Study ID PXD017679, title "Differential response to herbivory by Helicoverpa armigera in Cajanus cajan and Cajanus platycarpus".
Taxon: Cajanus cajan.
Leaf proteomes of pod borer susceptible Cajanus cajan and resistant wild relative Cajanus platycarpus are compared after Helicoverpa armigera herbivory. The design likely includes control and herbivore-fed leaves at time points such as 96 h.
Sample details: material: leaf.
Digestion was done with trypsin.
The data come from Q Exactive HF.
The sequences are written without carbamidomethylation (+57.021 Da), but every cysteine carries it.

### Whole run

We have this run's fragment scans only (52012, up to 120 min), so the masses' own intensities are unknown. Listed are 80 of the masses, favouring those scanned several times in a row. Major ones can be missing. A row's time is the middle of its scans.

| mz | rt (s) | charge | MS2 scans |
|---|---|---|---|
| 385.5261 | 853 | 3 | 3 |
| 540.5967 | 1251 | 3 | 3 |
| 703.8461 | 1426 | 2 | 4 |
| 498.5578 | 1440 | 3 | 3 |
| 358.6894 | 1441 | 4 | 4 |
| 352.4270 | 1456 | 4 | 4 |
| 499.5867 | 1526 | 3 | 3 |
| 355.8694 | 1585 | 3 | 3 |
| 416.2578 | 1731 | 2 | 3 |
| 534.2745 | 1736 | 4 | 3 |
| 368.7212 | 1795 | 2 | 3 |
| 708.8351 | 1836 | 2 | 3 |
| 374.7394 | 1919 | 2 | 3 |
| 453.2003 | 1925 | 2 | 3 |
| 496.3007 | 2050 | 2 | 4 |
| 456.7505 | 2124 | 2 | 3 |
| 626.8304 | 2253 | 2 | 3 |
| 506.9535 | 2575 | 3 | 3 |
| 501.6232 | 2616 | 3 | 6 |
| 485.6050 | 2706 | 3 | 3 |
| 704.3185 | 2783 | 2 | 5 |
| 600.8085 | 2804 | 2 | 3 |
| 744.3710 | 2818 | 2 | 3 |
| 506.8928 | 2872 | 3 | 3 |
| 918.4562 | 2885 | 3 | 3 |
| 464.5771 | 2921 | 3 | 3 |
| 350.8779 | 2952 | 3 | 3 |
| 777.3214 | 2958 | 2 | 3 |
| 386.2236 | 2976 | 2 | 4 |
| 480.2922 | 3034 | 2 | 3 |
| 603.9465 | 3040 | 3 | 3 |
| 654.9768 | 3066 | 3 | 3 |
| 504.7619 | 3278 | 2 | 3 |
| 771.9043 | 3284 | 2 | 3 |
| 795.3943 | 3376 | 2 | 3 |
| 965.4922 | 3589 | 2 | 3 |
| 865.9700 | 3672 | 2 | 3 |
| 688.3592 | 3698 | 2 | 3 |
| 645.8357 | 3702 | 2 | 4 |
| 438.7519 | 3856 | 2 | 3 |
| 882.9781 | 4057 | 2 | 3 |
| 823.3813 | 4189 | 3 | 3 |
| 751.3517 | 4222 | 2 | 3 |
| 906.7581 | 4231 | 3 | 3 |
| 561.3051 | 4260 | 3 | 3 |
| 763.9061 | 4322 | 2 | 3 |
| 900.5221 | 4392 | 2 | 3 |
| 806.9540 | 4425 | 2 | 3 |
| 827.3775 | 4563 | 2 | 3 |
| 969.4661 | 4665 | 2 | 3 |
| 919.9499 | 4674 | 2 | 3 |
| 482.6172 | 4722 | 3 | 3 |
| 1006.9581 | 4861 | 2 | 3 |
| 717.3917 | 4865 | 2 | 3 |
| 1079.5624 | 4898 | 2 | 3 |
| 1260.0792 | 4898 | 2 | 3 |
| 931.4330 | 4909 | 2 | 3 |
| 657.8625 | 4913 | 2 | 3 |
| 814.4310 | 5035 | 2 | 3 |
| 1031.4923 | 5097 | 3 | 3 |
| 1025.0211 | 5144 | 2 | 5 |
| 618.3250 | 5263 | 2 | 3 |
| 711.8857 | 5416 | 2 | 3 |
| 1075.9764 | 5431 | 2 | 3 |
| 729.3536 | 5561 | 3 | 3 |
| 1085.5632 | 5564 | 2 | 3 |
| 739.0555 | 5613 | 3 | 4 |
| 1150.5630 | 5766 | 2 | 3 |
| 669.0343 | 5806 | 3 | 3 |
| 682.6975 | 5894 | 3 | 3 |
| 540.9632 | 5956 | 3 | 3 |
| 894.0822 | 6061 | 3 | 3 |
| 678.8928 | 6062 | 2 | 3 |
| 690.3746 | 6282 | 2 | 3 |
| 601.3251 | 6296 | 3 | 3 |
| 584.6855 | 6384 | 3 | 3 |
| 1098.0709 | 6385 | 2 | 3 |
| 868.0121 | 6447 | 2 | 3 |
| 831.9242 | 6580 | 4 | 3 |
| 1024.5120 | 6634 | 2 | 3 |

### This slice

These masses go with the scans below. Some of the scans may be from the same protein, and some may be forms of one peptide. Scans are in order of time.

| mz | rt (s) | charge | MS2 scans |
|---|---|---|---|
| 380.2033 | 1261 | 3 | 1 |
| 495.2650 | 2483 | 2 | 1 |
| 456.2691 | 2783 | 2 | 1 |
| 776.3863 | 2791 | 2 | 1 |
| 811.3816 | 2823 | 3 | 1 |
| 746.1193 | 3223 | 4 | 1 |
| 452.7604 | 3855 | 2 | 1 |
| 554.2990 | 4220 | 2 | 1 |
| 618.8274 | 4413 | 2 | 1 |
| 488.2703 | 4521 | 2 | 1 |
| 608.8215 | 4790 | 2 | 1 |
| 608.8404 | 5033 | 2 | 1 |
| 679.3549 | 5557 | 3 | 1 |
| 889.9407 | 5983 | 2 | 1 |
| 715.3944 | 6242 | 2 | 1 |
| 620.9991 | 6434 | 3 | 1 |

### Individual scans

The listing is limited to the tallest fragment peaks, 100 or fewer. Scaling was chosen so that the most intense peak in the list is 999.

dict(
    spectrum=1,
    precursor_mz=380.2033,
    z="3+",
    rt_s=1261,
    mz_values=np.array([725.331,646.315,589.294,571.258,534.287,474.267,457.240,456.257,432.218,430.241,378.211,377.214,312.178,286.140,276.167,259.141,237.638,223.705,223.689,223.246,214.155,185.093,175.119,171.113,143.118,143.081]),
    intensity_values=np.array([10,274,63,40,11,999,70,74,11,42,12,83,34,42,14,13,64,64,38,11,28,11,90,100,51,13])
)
What it could be:
- LGAYM[+15.9949]LEGLR (confidence 35%)
Source protein: Chitin-inducible gibberellin-responsive protein 2 (KK1_017206, A0A151T6L8), if the peptide is right
Interpreted peaks: 474.267 y4+; 171.113 b2+; 175.119 y1+; 456.257 y4-H2O+; 457.240 y4-NH3+; 237.638 y4++; 143.118 a2+; 214.155 a3+
Probable second peptide in the scan: LGDPTTR, 2+, precursor 380.20. Ions: 276.167 y2+; 286.140 b3+; 377.214 y3+; 589.294 y5+; 646.315 y6+

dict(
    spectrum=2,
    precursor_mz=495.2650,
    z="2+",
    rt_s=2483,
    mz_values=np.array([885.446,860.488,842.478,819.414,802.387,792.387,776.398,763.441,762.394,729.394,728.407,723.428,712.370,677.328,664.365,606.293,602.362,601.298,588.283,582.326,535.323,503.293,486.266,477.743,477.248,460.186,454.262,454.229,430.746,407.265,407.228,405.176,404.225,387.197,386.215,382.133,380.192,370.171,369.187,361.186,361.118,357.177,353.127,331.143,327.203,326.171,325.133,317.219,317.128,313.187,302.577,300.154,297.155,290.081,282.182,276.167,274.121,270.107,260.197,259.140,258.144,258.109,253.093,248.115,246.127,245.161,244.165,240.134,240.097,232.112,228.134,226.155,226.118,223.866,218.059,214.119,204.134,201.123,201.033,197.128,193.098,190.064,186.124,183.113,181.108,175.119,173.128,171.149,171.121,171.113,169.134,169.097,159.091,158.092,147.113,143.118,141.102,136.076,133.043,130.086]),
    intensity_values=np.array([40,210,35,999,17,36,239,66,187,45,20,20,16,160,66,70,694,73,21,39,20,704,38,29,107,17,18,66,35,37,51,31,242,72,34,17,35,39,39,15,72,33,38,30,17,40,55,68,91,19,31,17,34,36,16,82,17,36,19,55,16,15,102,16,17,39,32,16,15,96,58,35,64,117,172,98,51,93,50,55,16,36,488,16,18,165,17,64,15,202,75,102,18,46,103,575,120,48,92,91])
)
What it could be:
- GLGCVVQTR (confidence 99%)
Source protein: C2 NT-type domain-containing protein (KK1_015955, A0A151T348)
Interpreted peaks: 819.414 y7+; 503.293 y4+; 602.362 y5+; 143.118 a2+; 404.225 y3+; 171.113 b2+; 762.394 y6+; 218.059 int GC; 175.119 y1+; 133.043 imm(C(cam)); 317.128 int GCV; 276.167 y2+; 387.197 y3-NH3+; 228.134 b3+; 259.140 y2-NH3+; 158.092 y1-NH3+; 190.064 int GC-CO; 386.215 y3-H2O+; 331.143 int LGC; 802.387 y7-NH3+; 327.203 int VVQ
Probable second peptide in the scan: KPVEQFLK, 2+, precursor 494.80. Ions: 147.113 y1+; 226.155 b2+; 260.197 y2+; 407.265 y3+; 535.323 y4+; 582.326 b5+; 664.365 y5+; 729.394 b6+; 842.478 b7+; 860.488 y7+

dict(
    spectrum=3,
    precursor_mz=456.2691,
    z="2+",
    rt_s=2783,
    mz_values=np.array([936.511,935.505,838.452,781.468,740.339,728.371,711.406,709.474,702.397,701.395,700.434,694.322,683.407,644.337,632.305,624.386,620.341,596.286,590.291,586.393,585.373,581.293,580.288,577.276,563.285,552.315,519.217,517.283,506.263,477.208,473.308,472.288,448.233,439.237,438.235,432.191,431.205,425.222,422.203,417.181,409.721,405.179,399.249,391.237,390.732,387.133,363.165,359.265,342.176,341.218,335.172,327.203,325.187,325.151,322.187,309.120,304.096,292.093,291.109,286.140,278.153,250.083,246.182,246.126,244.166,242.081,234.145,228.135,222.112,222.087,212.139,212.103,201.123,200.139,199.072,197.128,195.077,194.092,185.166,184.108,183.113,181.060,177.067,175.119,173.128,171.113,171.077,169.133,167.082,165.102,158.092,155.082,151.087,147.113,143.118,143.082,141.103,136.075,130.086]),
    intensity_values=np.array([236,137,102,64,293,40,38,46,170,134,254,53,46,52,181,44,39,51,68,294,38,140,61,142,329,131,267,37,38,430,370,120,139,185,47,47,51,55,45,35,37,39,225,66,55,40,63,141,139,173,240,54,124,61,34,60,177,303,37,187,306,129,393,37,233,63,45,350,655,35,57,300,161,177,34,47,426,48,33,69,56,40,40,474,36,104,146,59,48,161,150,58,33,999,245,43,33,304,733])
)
What it could be:
- NPNINLVK (confidence 99%)
Source protein: C2 NT-type domain-containing protein (KK1_015955, A0A151T348)
Interpreted peaks: 147.113 y1+; 130.086 y1-NH3+; 195.077 b2-NH3+; 246.182 y2+; 473.308 y4+; 212.103 b2+; 586.393 y5+; 700.434 y6+; 399.249 y7++; 341.218 int INL; 359.265 y3+; 342.176 int NIN; 552.315 int PNINL; 325.187 int PNI; 184.108 a2+; 309.120 b3-NH3+; 390.732 y7-NH3++; 327.203 int NLV; 194.092 b2-H2O+; 683.407 y6-NH3+; 422.203 b4-NH3+

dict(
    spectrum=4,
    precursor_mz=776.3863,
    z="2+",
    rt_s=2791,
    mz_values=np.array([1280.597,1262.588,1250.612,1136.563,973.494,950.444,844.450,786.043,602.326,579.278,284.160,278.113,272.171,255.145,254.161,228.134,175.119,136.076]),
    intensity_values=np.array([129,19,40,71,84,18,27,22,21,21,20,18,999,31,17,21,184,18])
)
What it could be:
- STLNYEEISKDPR (confidence 99%)
Source protein: ATP-dependent Clp protease proteolytic subunit (KK1_012789, A0A151THJ8)
Interpreted peaks: 272.171 y2+; 175.119 y1+; 1280.597 b11+; 973.494 y8+; 1136.563 y9+; 1250.612 y10+; 255.145 y2-NH3+; 844.450 y7+; 579.278 b5+; 602.326 y5+; 228.134 int LN; 284.160 b3-H2O+; 1262.588 b11-H2O+; 278.113 int NY; 136.076 imm(Y); 950.444 b8+; 254.161 y2-H2O+

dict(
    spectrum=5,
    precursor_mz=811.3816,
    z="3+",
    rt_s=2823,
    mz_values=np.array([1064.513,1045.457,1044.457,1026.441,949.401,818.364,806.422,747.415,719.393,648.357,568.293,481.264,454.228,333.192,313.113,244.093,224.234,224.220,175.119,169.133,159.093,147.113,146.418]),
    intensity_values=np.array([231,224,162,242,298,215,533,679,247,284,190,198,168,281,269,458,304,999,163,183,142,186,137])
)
What it could be:
- EKDGGVEAEEPVQEESASSEVVK (confidence 90%)
Source protein: C2 NT-type domain-containing protein (KK1_015955, A0A151T348)
Interpreted peaks: 806.422 y8+; 648.357 y6+; 719.393 y7+; 1026.441 b10-H2O+; 1064.513 y10+; 147.113 y1+; 454.228 int EPVQ; 1044.457 b10+

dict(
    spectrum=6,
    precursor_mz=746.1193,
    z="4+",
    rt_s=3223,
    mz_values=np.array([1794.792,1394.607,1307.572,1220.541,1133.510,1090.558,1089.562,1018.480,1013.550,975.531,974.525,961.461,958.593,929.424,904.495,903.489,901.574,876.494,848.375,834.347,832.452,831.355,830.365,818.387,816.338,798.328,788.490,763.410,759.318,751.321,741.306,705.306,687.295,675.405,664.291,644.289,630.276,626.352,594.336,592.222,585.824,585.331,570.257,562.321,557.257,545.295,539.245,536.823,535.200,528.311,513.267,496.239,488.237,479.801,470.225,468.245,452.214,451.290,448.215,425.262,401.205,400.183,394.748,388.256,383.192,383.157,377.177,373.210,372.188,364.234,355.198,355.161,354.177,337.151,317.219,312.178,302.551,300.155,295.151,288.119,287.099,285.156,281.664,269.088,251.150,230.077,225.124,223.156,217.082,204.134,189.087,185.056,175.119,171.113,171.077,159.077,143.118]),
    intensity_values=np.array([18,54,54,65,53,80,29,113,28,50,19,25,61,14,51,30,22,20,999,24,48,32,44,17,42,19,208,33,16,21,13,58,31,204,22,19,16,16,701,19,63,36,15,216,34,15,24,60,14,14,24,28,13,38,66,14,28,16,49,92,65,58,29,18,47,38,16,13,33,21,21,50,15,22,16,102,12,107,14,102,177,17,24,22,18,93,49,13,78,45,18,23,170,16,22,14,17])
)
What it could be: no peptide assigned
Several fragments fit a peptide of similar m/z: TDALDAAGNTTAAIGK, 2+, precursor 745.38. Ions: 204.134 y2+; 217.082 b2+; 288.119 b3+; 317.219 y3+; 388.256 y4+; 401.205 b4+; 832.452 y9+; 903.489 y10+; 974.525 y11+

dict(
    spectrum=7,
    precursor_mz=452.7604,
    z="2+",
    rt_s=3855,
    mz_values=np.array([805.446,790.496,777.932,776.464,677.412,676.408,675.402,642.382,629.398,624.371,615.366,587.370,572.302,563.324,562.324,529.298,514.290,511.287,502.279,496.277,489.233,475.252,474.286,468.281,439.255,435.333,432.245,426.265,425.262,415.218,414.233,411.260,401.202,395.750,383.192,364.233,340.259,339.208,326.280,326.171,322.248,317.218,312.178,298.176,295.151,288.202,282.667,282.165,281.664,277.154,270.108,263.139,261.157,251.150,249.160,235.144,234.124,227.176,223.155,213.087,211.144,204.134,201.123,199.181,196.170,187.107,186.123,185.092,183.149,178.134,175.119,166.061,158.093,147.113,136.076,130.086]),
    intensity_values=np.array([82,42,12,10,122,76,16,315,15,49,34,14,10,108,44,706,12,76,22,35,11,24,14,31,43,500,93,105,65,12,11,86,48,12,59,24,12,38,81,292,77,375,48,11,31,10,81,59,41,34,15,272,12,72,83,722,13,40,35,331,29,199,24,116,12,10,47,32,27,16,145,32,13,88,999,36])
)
What it could be:
- VYLPDLGK (confidence 99%)
Source protein: C2 NT-type domain-containing protein (KK1_015955, A0A151T348)
Interpreted peaks: 136.076 imm(Y); 235.144 a2+; 529.298 y5+; 317.218 y3+; 213.087 int PD; 642.382 y6+; 326.171 int LPD; 263.139 b2+; 204.134 y2+; 432.245 y4+; 147.113 y1+; 249.160 int YL-CO; 805.446 y7+; 511.287 y5-H2O+; 383.192 int PDLG; 624.371 y6-H2O+; 186.123 y2-H2O+; 439.255 int LPDL; 130.086 y1-NH3+; 277.154 int YL; 185.092 int PD-CO; 211.144 int LP; 183.149 int LP-CO; 415.218 y4-NH3+; 489.233 int YLPD; 414.233 y4-H2O+; 187.107 y2-NH3+

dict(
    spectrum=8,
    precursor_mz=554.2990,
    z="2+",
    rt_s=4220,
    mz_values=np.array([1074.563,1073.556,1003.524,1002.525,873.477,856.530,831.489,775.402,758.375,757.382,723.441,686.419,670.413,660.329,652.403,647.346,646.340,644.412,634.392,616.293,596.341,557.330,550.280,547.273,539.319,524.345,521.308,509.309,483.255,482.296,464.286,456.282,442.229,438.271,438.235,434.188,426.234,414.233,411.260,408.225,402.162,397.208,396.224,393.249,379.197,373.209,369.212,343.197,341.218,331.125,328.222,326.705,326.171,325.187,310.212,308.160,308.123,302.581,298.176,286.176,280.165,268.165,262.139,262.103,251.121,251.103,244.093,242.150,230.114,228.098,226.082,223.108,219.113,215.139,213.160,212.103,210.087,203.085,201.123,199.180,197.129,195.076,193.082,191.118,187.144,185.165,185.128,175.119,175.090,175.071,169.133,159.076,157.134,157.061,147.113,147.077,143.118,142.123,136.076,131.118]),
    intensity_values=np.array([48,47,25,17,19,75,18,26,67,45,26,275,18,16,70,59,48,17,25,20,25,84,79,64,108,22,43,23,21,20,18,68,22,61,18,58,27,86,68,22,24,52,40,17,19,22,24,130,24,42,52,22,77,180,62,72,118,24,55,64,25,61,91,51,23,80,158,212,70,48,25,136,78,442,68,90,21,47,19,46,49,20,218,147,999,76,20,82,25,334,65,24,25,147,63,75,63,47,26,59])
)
What it could be:
- TIIQTLASSSS (confidence 99%)
Source protein: Chlorophyll a-b binding protein, chloroplastic (KK1_019110, A0A151TBT1)
Interpreted peaks: 187.144 a2+; 215.139 b2+; 175.071 y2-H2O+; 193.082 y2+; 325.187 int IQT-H2O; 343.197 int IQT; 539.319 b5-H2O+; 414.233 int QTLA; 557.330 b5+; 652.403 b6-H2O+; 456.282 b4+; 286.176 int TLA; 310.212 b3-H2O+; 438.271 b4-H2O+; 268.165 int TLA-H2O; 328.222 b3+; 262.103 y3-H2O+; 197.129 b2-H2O+; 723.441 b7-H2O+; 373.209 int TLAS; 670.413 b6+

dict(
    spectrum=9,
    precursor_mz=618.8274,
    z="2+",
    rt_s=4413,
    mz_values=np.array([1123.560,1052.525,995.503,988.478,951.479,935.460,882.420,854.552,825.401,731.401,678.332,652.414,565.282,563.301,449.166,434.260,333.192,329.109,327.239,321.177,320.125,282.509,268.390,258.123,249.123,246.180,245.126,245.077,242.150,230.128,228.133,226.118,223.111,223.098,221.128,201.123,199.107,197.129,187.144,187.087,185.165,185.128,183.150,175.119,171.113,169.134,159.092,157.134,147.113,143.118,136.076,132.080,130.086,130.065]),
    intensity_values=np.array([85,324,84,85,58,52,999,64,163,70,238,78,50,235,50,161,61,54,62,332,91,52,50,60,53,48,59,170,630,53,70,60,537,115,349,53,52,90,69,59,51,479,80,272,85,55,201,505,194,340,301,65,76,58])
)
What it could be:
- LAGIGFDELSSK (confidence 99%)
Source protein: C2 NT-type domain-containing protein (KK1_015955, A0A151T348)
Interpreted peaks: 882.420 y8+; 242.150 b3+; 157.134 a2+; 185.128 b2+; 143.118 int GI-CO; 321.177 y3+; 1052.525 y10+; 678.332 y6+; 563.301 y5+; 147.113 y1+; 245.077 int DE; 825.401 y7+; 434.260 y4+; 320.125 int GFD; 171.113 int GI; 1123.560 y11+; 995.503 y9+; 130.086 y1-NH3+; 228.133 int GIG; 201.123 int LS; 449.166 int GFDE

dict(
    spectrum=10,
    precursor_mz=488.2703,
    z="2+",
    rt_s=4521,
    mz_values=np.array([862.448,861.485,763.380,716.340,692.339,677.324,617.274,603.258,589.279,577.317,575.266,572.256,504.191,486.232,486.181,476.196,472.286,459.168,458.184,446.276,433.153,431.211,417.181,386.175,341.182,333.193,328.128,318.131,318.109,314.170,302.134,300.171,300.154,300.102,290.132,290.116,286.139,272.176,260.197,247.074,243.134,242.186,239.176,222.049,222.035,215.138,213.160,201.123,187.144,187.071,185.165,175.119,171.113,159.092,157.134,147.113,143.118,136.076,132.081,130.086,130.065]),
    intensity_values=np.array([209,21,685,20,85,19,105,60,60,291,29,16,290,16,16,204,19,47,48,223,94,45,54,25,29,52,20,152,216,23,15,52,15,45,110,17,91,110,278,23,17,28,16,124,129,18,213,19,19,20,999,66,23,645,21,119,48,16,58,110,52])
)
What it could be:
- IVADMWLK (confidence 99%)
Source protein: C2 NT-type domain-containing protein (KK1_015955, A0A151T348)
Interpreted peaks: 185.165 a2+; 763.380 y6+; 159.092 imm(W); 577.317 y4+; 504.191 int ADMW; 260.197 y2+; 446.276 y3+; 318.109 int ADM; 213.160 b2+; 862.448 y7+; 147.113 y1+; 130.086 y1-NH3+; 272.176 int WL-CO; 433.153 int DMW; 286.139 int VAD; 692.339 y5+; 417.181 int VADM; 300.171 int WL; 143.118 int VA-CO; 431.211 int MWL; 242.186 y2-H2O+; 171.113 int VA; 247.074 int DM; 187.071 int AD; 716.340 b6+

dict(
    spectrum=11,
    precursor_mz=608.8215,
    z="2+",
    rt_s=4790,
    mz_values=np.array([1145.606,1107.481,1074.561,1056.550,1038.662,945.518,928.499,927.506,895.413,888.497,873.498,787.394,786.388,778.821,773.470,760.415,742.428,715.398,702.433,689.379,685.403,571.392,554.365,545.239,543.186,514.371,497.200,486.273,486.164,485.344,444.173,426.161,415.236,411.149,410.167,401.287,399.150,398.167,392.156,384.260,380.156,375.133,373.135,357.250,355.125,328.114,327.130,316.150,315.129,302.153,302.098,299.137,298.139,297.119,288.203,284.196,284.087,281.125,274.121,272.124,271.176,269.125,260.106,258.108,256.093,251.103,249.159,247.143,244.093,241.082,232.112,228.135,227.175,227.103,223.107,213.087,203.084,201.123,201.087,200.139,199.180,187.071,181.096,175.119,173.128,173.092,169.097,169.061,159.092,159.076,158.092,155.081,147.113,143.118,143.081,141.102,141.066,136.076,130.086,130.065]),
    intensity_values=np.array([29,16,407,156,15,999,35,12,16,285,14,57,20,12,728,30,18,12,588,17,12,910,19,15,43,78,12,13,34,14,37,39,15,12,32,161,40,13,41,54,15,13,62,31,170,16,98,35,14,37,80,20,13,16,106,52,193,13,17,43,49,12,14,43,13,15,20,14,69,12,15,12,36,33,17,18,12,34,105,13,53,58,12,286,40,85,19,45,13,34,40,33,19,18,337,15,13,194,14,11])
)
What it could be:
- AAEGDAMGLLLR (confidence 99%)
Source protein: ATP-dependent Clp protease proteolytic subunit (KK1_012789, A0A151THJ8)
Interpreted peaks: 945.518 y9+; 571.392 y5+; 773.470 y7+; 702.433 y6+; 1074.561 y10+; 143.081 b2+; 175.119 y1+; 888.497 y8+; 284.087 int EGD-H2O; 401.287 y3+; 1056.550 y10-H2O+; 288.203 y2+; 201.087 int AE; 173.092 int AE-CO; 302.098 int EGD; 514.371 y4+; 244.093 int GDA; 373.135 int AEGD; 187.071 int EG; 384.260 y3-NH3+; 199.180 int LL-CO; 284.196 int GLL; 271.176 y2-NH3+; 169.061 int EG-H2O; 258.108 int AEG; 272.124 b3+; 158.092 y1-NH3+; 426.161 b5-H2O+; 302.153 int MGL; 444.173 b5+; 227.175 int LL; 928.499 y9-NH3+; 159.076 int EG-CO; 1145.606 y11+; 554.365 y5-NH3+; 415.236 int MGLL; 260.106 int AMG; 375.133 int GDAM; 927.506 y9-H2O+; 685.403 y6-NH3+; 203.084 int AM; 497.200 b6-H2O+

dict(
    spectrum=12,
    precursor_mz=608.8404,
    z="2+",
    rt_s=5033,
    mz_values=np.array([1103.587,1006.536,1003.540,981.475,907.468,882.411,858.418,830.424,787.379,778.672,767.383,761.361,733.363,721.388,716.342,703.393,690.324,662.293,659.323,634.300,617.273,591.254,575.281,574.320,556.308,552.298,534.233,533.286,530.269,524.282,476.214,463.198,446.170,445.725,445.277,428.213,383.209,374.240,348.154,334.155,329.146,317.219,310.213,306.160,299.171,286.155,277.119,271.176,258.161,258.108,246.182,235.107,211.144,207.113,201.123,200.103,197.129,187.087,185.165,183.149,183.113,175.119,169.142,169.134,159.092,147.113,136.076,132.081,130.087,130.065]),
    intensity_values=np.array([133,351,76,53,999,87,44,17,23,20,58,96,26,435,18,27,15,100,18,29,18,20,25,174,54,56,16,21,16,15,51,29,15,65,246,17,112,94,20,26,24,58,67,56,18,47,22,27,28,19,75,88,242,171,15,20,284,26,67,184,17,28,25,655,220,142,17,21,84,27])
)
What it could be:
- IPVWFEAGAVK (confidence 99%)
Source protein: Chlorophyll a-b binding protein, chloroplastic (KK1_019110, A0A151TBT1)
Interpreted peaks: 907.468 y8+; 169.134 int PV-CO; 721.388 y7+; 1006.536 y9+; 197.129 int PV; 445.277 y5+; 211.144 b2+; 159.092 imm(W); 183.149 a2+; 574.320 y6+; 147.113 y1+; 1103.587 y10+; 383.209 int PVW; 374.240 y4+; 130.087 y1-NH3+; 246.182 y2+; 310.213 b3+; 445.725 y8-NH3++; 317.219 y3+; 552.298 y10++; 306.160 int WF-CO; 556.308 y6-H2O+; 286.155 int VW; 463.198 int WFE; 258.161 int VW-CO; 334.155 int WF; 329.146 int EAGA; 277.119 int FE; 200.103 int AGA; 348.154 int FEA; 258.108 int EAG; 299.171 int AGAV; 659.323 int PVWFE; 534.233 int WFEA

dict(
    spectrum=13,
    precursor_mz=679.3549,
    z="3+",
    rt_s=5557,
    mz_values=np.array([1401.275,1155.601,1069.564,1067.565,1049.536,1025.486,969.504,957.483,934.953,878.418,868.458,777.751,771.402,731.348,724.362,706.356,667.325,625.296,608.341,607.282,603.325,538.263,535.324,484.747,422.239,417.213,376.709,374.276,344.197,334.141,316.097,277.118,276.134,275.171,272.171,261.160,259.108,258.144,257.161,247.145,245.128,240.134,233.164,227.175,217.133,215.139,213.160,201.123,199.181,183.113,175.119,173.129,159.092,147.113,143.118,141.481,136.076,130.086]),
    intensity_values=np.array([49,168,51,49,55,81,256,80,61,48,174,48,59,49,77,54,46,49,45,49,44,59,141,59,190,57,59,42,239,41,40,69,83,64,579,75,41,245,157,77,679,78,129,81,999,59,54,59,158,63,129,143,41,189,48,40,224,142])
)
What it could be:
- PFVLASHESVTGFELFQK (confidence 99%)
Source protein: C2 NT-type domain-containing protein (KK1_015955, A0A151T348)
Interpreted peaks: 217.133 a2+; 245.128 b2+; 969.504 y8+; 258.144 y2-NH3+; 344.197 b3+; 422.239 y3+; 147.113 y1+; 868.458 y7+; 1155.601 y10+; 257.161 y2-H2O+; 173.129 int VT-CO; 130.086 y1-NH3+; 535.324 y4+; 233.164 int LF-CO; 276.134 int FQ; 247.145 int FV; 261.160 int LF; 277.118 int FE; 275.171 y2+; 183.113 int VT-H2O; 201.123 int VT; 376.709 b7++; 484.747 b9++; 1049.536 b10-H2O+; 213.160 int VL; 259.108 int FE-H2O; 334.141 int GFE

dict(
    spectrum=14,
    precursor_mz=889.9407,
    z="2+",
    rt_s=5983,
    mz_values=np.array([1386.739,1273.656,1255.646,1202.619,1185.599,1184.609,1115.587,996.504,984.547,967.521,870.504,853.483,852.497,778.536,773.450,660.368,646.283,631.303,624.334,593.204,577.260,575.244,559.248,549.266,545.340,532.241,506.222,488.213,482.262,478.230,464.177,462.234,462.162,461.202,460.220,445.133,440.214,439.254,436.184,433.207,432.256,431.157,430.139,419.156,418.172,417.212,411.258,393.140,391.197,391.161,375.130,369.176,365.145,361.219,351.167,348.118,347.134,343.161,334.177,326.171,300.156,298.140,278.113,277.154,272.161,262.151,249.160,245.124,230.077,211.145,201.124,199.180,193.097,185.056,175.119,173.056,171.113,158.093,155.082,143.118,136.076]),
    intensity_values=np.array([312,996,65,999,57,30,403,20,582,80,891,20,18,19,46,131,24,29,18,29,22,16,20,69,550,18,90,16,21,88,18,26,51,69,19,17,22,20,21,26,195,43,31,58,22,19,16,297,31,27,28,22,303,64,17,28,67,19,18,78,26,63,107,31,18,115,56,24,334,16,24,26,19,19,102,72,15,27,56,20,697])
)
What it could be:
- DGGYLASMNPLDIAVSR (confidence 99%)
Source protein: C2 NT-type domain-containing protein (KK1_015955, A0A151T348)
Interpreted peaks: 1202.619 y11+; 1273.656 y12+; 870.504 y8+; 136.076 imm(Y); 984.547 y9+; 545.340 y5+; 1115.587 y10+; 230.077 b3+; 1386.739 y13+; 365.145 a4+; 393.140 b4+; 432.256 y4+; 660.368 y6+; 262.151 y2+; 278.113 int GGY; 175.119 y1+; 506.222 b5+; 478.230 a5+; 967.521 y9-NH3+; 326.171 int PLD; 173.056 b2+; 549.266 a6+; 1255.646 y12-H2O+; 361.219 y3+; 1185.599 y11-NH3+; 249.160 int YL-CO; 773.450 y7+; 277.154 int YL; 391.197 int GGYL; 1184.609 y11-H2O+; 375.130 b4-H2O+; 158.093 y1-NH3+; 300.156 int DIA; 646.283 b7-H2O+; 245.124 y2-NH3+; 440.214 int NPLD; 577.260 b6+; 853.483 y8-NH3+; 439.254 int PLDI; 559.248 b6-H2O+; 143.118 int AV-CO; 852.497 y8-H2O+; 334.177 int GYL; 272.161 int LAS; 488.213 b5-H2O+; 211.145 int PL; 171.113 int AV

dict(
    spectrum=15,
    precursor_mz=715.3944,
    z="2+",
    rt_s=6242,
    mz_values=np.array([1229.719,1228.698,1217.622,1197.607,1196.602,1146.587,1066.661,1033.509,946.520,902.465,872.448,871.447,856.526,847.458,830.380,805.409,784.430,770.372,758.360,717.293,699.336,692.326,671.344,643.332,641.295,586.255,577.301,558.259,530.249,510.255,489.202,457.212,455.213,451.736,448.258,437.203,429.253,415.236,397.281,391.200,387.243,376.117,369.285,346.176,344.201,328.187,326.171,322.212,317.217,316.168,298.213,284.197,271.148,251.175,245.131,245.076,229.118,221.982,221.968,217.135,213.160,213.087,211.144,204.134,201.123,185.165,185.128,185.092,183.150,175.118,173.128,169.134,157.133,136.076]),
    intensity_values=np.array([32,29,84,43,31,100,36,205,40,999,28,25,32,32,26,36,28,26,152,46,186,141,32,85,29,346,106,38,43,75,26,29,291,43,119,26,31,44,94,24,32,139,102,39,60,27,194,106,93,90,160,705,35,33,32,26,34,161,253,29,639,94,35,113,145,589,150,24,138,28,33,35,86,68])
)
What it could be:
- VLALMPIDEMIGK (confidence 99%)
Source protein: C2 NT-type domain-containing protein (KK1_015955, A0A151T348)
Interpreted peaks: 902.465 y8+; 284.197 b3+; 213.160 b2+; 185.165 a2+; 586.255 int PIDEM; 455.213 int PIDE; 1033.509 y9+; 326.171 int PID; 699.336 int PIDEMI; 298.213 int LAL; 185.128 int LA; 201.123 int ID-CO; 692.326 y6+; 376.117 int DEM; 183.150 int PI-CO; 448.258 y4+; 204.134 y2+; 577.301 y5+; 369.285 a4+; 1146.587 y10+; 397.281 b4+; 317.217 y3+; 316.168 int ALM; 157.133 int LA-CO; 1217.622 y11+; 451.736 y8++; 805.409 y7+; 211.144 int PI; 229.118 int ID; 245.131 int LM; 429.253 int LALM; 217.135 int LM-CO; 457.212 int MPID; 489.202 int IDEM; 245.076 int DE
Probable second peptide in the scan: KLDVYIDVPDIIDISHMR, 3+, precursor 714.71. Ions: 175.118 y1+; 530.249 y4+; 643.332 y5+; 758.360 y6+; 847.458 b7+; 871.447 y7+; 946.520 b8+; 1196.602 y10+

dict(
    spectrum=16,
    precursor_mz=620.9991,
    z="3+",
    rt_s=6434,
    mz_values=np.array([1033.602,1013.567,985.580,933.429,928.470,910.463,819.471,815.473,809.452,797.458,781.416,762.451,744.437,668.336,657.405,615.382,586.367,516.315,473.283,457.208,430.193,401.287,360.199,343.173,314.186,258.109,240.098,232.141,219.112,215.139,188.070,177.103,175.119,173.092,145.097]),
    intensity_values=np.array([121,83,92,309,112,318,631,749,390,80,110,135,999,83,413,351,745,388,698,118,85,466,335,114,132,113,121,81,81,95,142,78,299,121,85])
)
What it could be:
- TAEQVAFEGIASAIIQGR (confidence 99%)
Source protein: C2 NT-type domain-containing protein (KK1_015955, A0A151T348)
Interpreted peaks: 744.437 y7+; 815.473 y8+; 586.367 y5+; 473.283 y4+; 657.405 y6+; 360.199 y3+; 933.429 b9+; 175.119 y1+; 173.092 b2+; 240.098 int EQ-H2O; 343.173 y3-NH3+; 258.109 int EQ; 985.580 y10+; 145.097 a2+; 430.193 b4+; 232.141 y2+; 219.112 int AF; 797.458 y8-H2O+
Probable second peptide in the scan: LEGEREITLGFVDLLR, 3+, precursor 620.68. Ions: 401.287 y3+; 516.315 y4+; 615.382 y5+; 762.451 y6+; 819.471 y7+; 928.470 b8+; 1033.602 y9+

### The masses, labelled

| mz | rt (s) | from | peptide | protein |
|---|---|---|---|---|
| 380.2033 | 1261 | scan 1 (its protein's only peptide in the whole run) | LGAYM[+15.9949]LEGLR (only a guess) | Chitin-inducible gibberellin-responsive protein 2 (A0A151T6L8), if the peptide is right (rests on one peptide) |
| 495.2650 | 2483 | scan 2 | GLGCVVQTR | C2 NT-type domain-containing protein (A0A151T348) |
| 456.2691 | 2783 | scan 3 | NPNINLVK | C2 NT-type domain-containing protein (A0A151T348) |
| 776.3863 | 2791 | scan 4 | STLNYEEISKDPR | ATP-dependent Clp protease proteolytic subunit (A0A151THJ8) |
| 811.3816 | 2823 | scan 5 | EKDGGVEAEEPVQEESASSEVVK | C2 NT-type domain-containing protein (A0A151T348) |
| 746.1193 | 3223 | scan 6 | unlabelled | - |
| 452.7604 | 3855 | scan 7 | VYLPDLGK | C2 NT-type domain-containing protein (A0A151T348) |
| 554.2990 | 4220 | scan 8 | TIIQTLASSSS | Chlorophyll a-b binding protein, chloroplastic (A0A151TBT1) |
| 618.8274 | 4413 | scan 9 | LAGIGFDELSSK | C2 NT-type domain-containing protein (A0A151T348) |
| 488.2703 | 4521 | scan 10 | IVADMWLK | C2 NT-type domain-containing protein (A0A151T348) |
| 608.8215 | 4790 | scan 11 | AAEGDAMGLLLR | ATP-dependent Clp protease proteolytic subunit (A0A151THJ8) |
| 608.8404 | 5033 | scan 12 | IPVWFEAGAVK | Chlorophyll a-b binding protein, chloroplastic (A0A151TBT1) |
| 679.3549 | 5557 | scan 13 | PFVLASHESVTGFELFQK | C2 NT-type domain-containing protein (A0A151T348) |
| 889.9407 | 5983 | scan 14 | DGGYLASMNPLDIAVSR | C2 NT-type domain-containing protein (A0A151T348) |
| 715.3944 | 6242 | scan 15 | VLALMPIDEMIGK | C2 NT-type domain-containing protein (A0A151T348) |
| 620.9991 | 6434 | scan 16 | TAEQVAFEGIASAIIQGR | C2 NT-type domain-containing protein (A0A151T348) |

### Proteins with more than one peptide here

- Scans 2, 3, 5, 7, 9, 10, 13, 14, 15 and 16: 10 peptides of C2 NT-type domain-containing protein (KK1_015955, A0A151T348). These scans cover residues 317-339, 436-469, 482-542, 766-773 and 777-784 of its 784 residues.
- Scans 4 and 11: 2 peptides of ATP-dependent Clp protease proteolytic subunit (KK1_012789, A0A151THJ8). These scans cover residues 90-101 and 282-294 of its 307 residues.
- Scans 8 and 12: 2 peptides of Chlorophyll a-b binding protein, chloroplastic (KK1_019110, A0A151TBT1). These scans cover residues 124-134 and 253-263 of its 263 residues.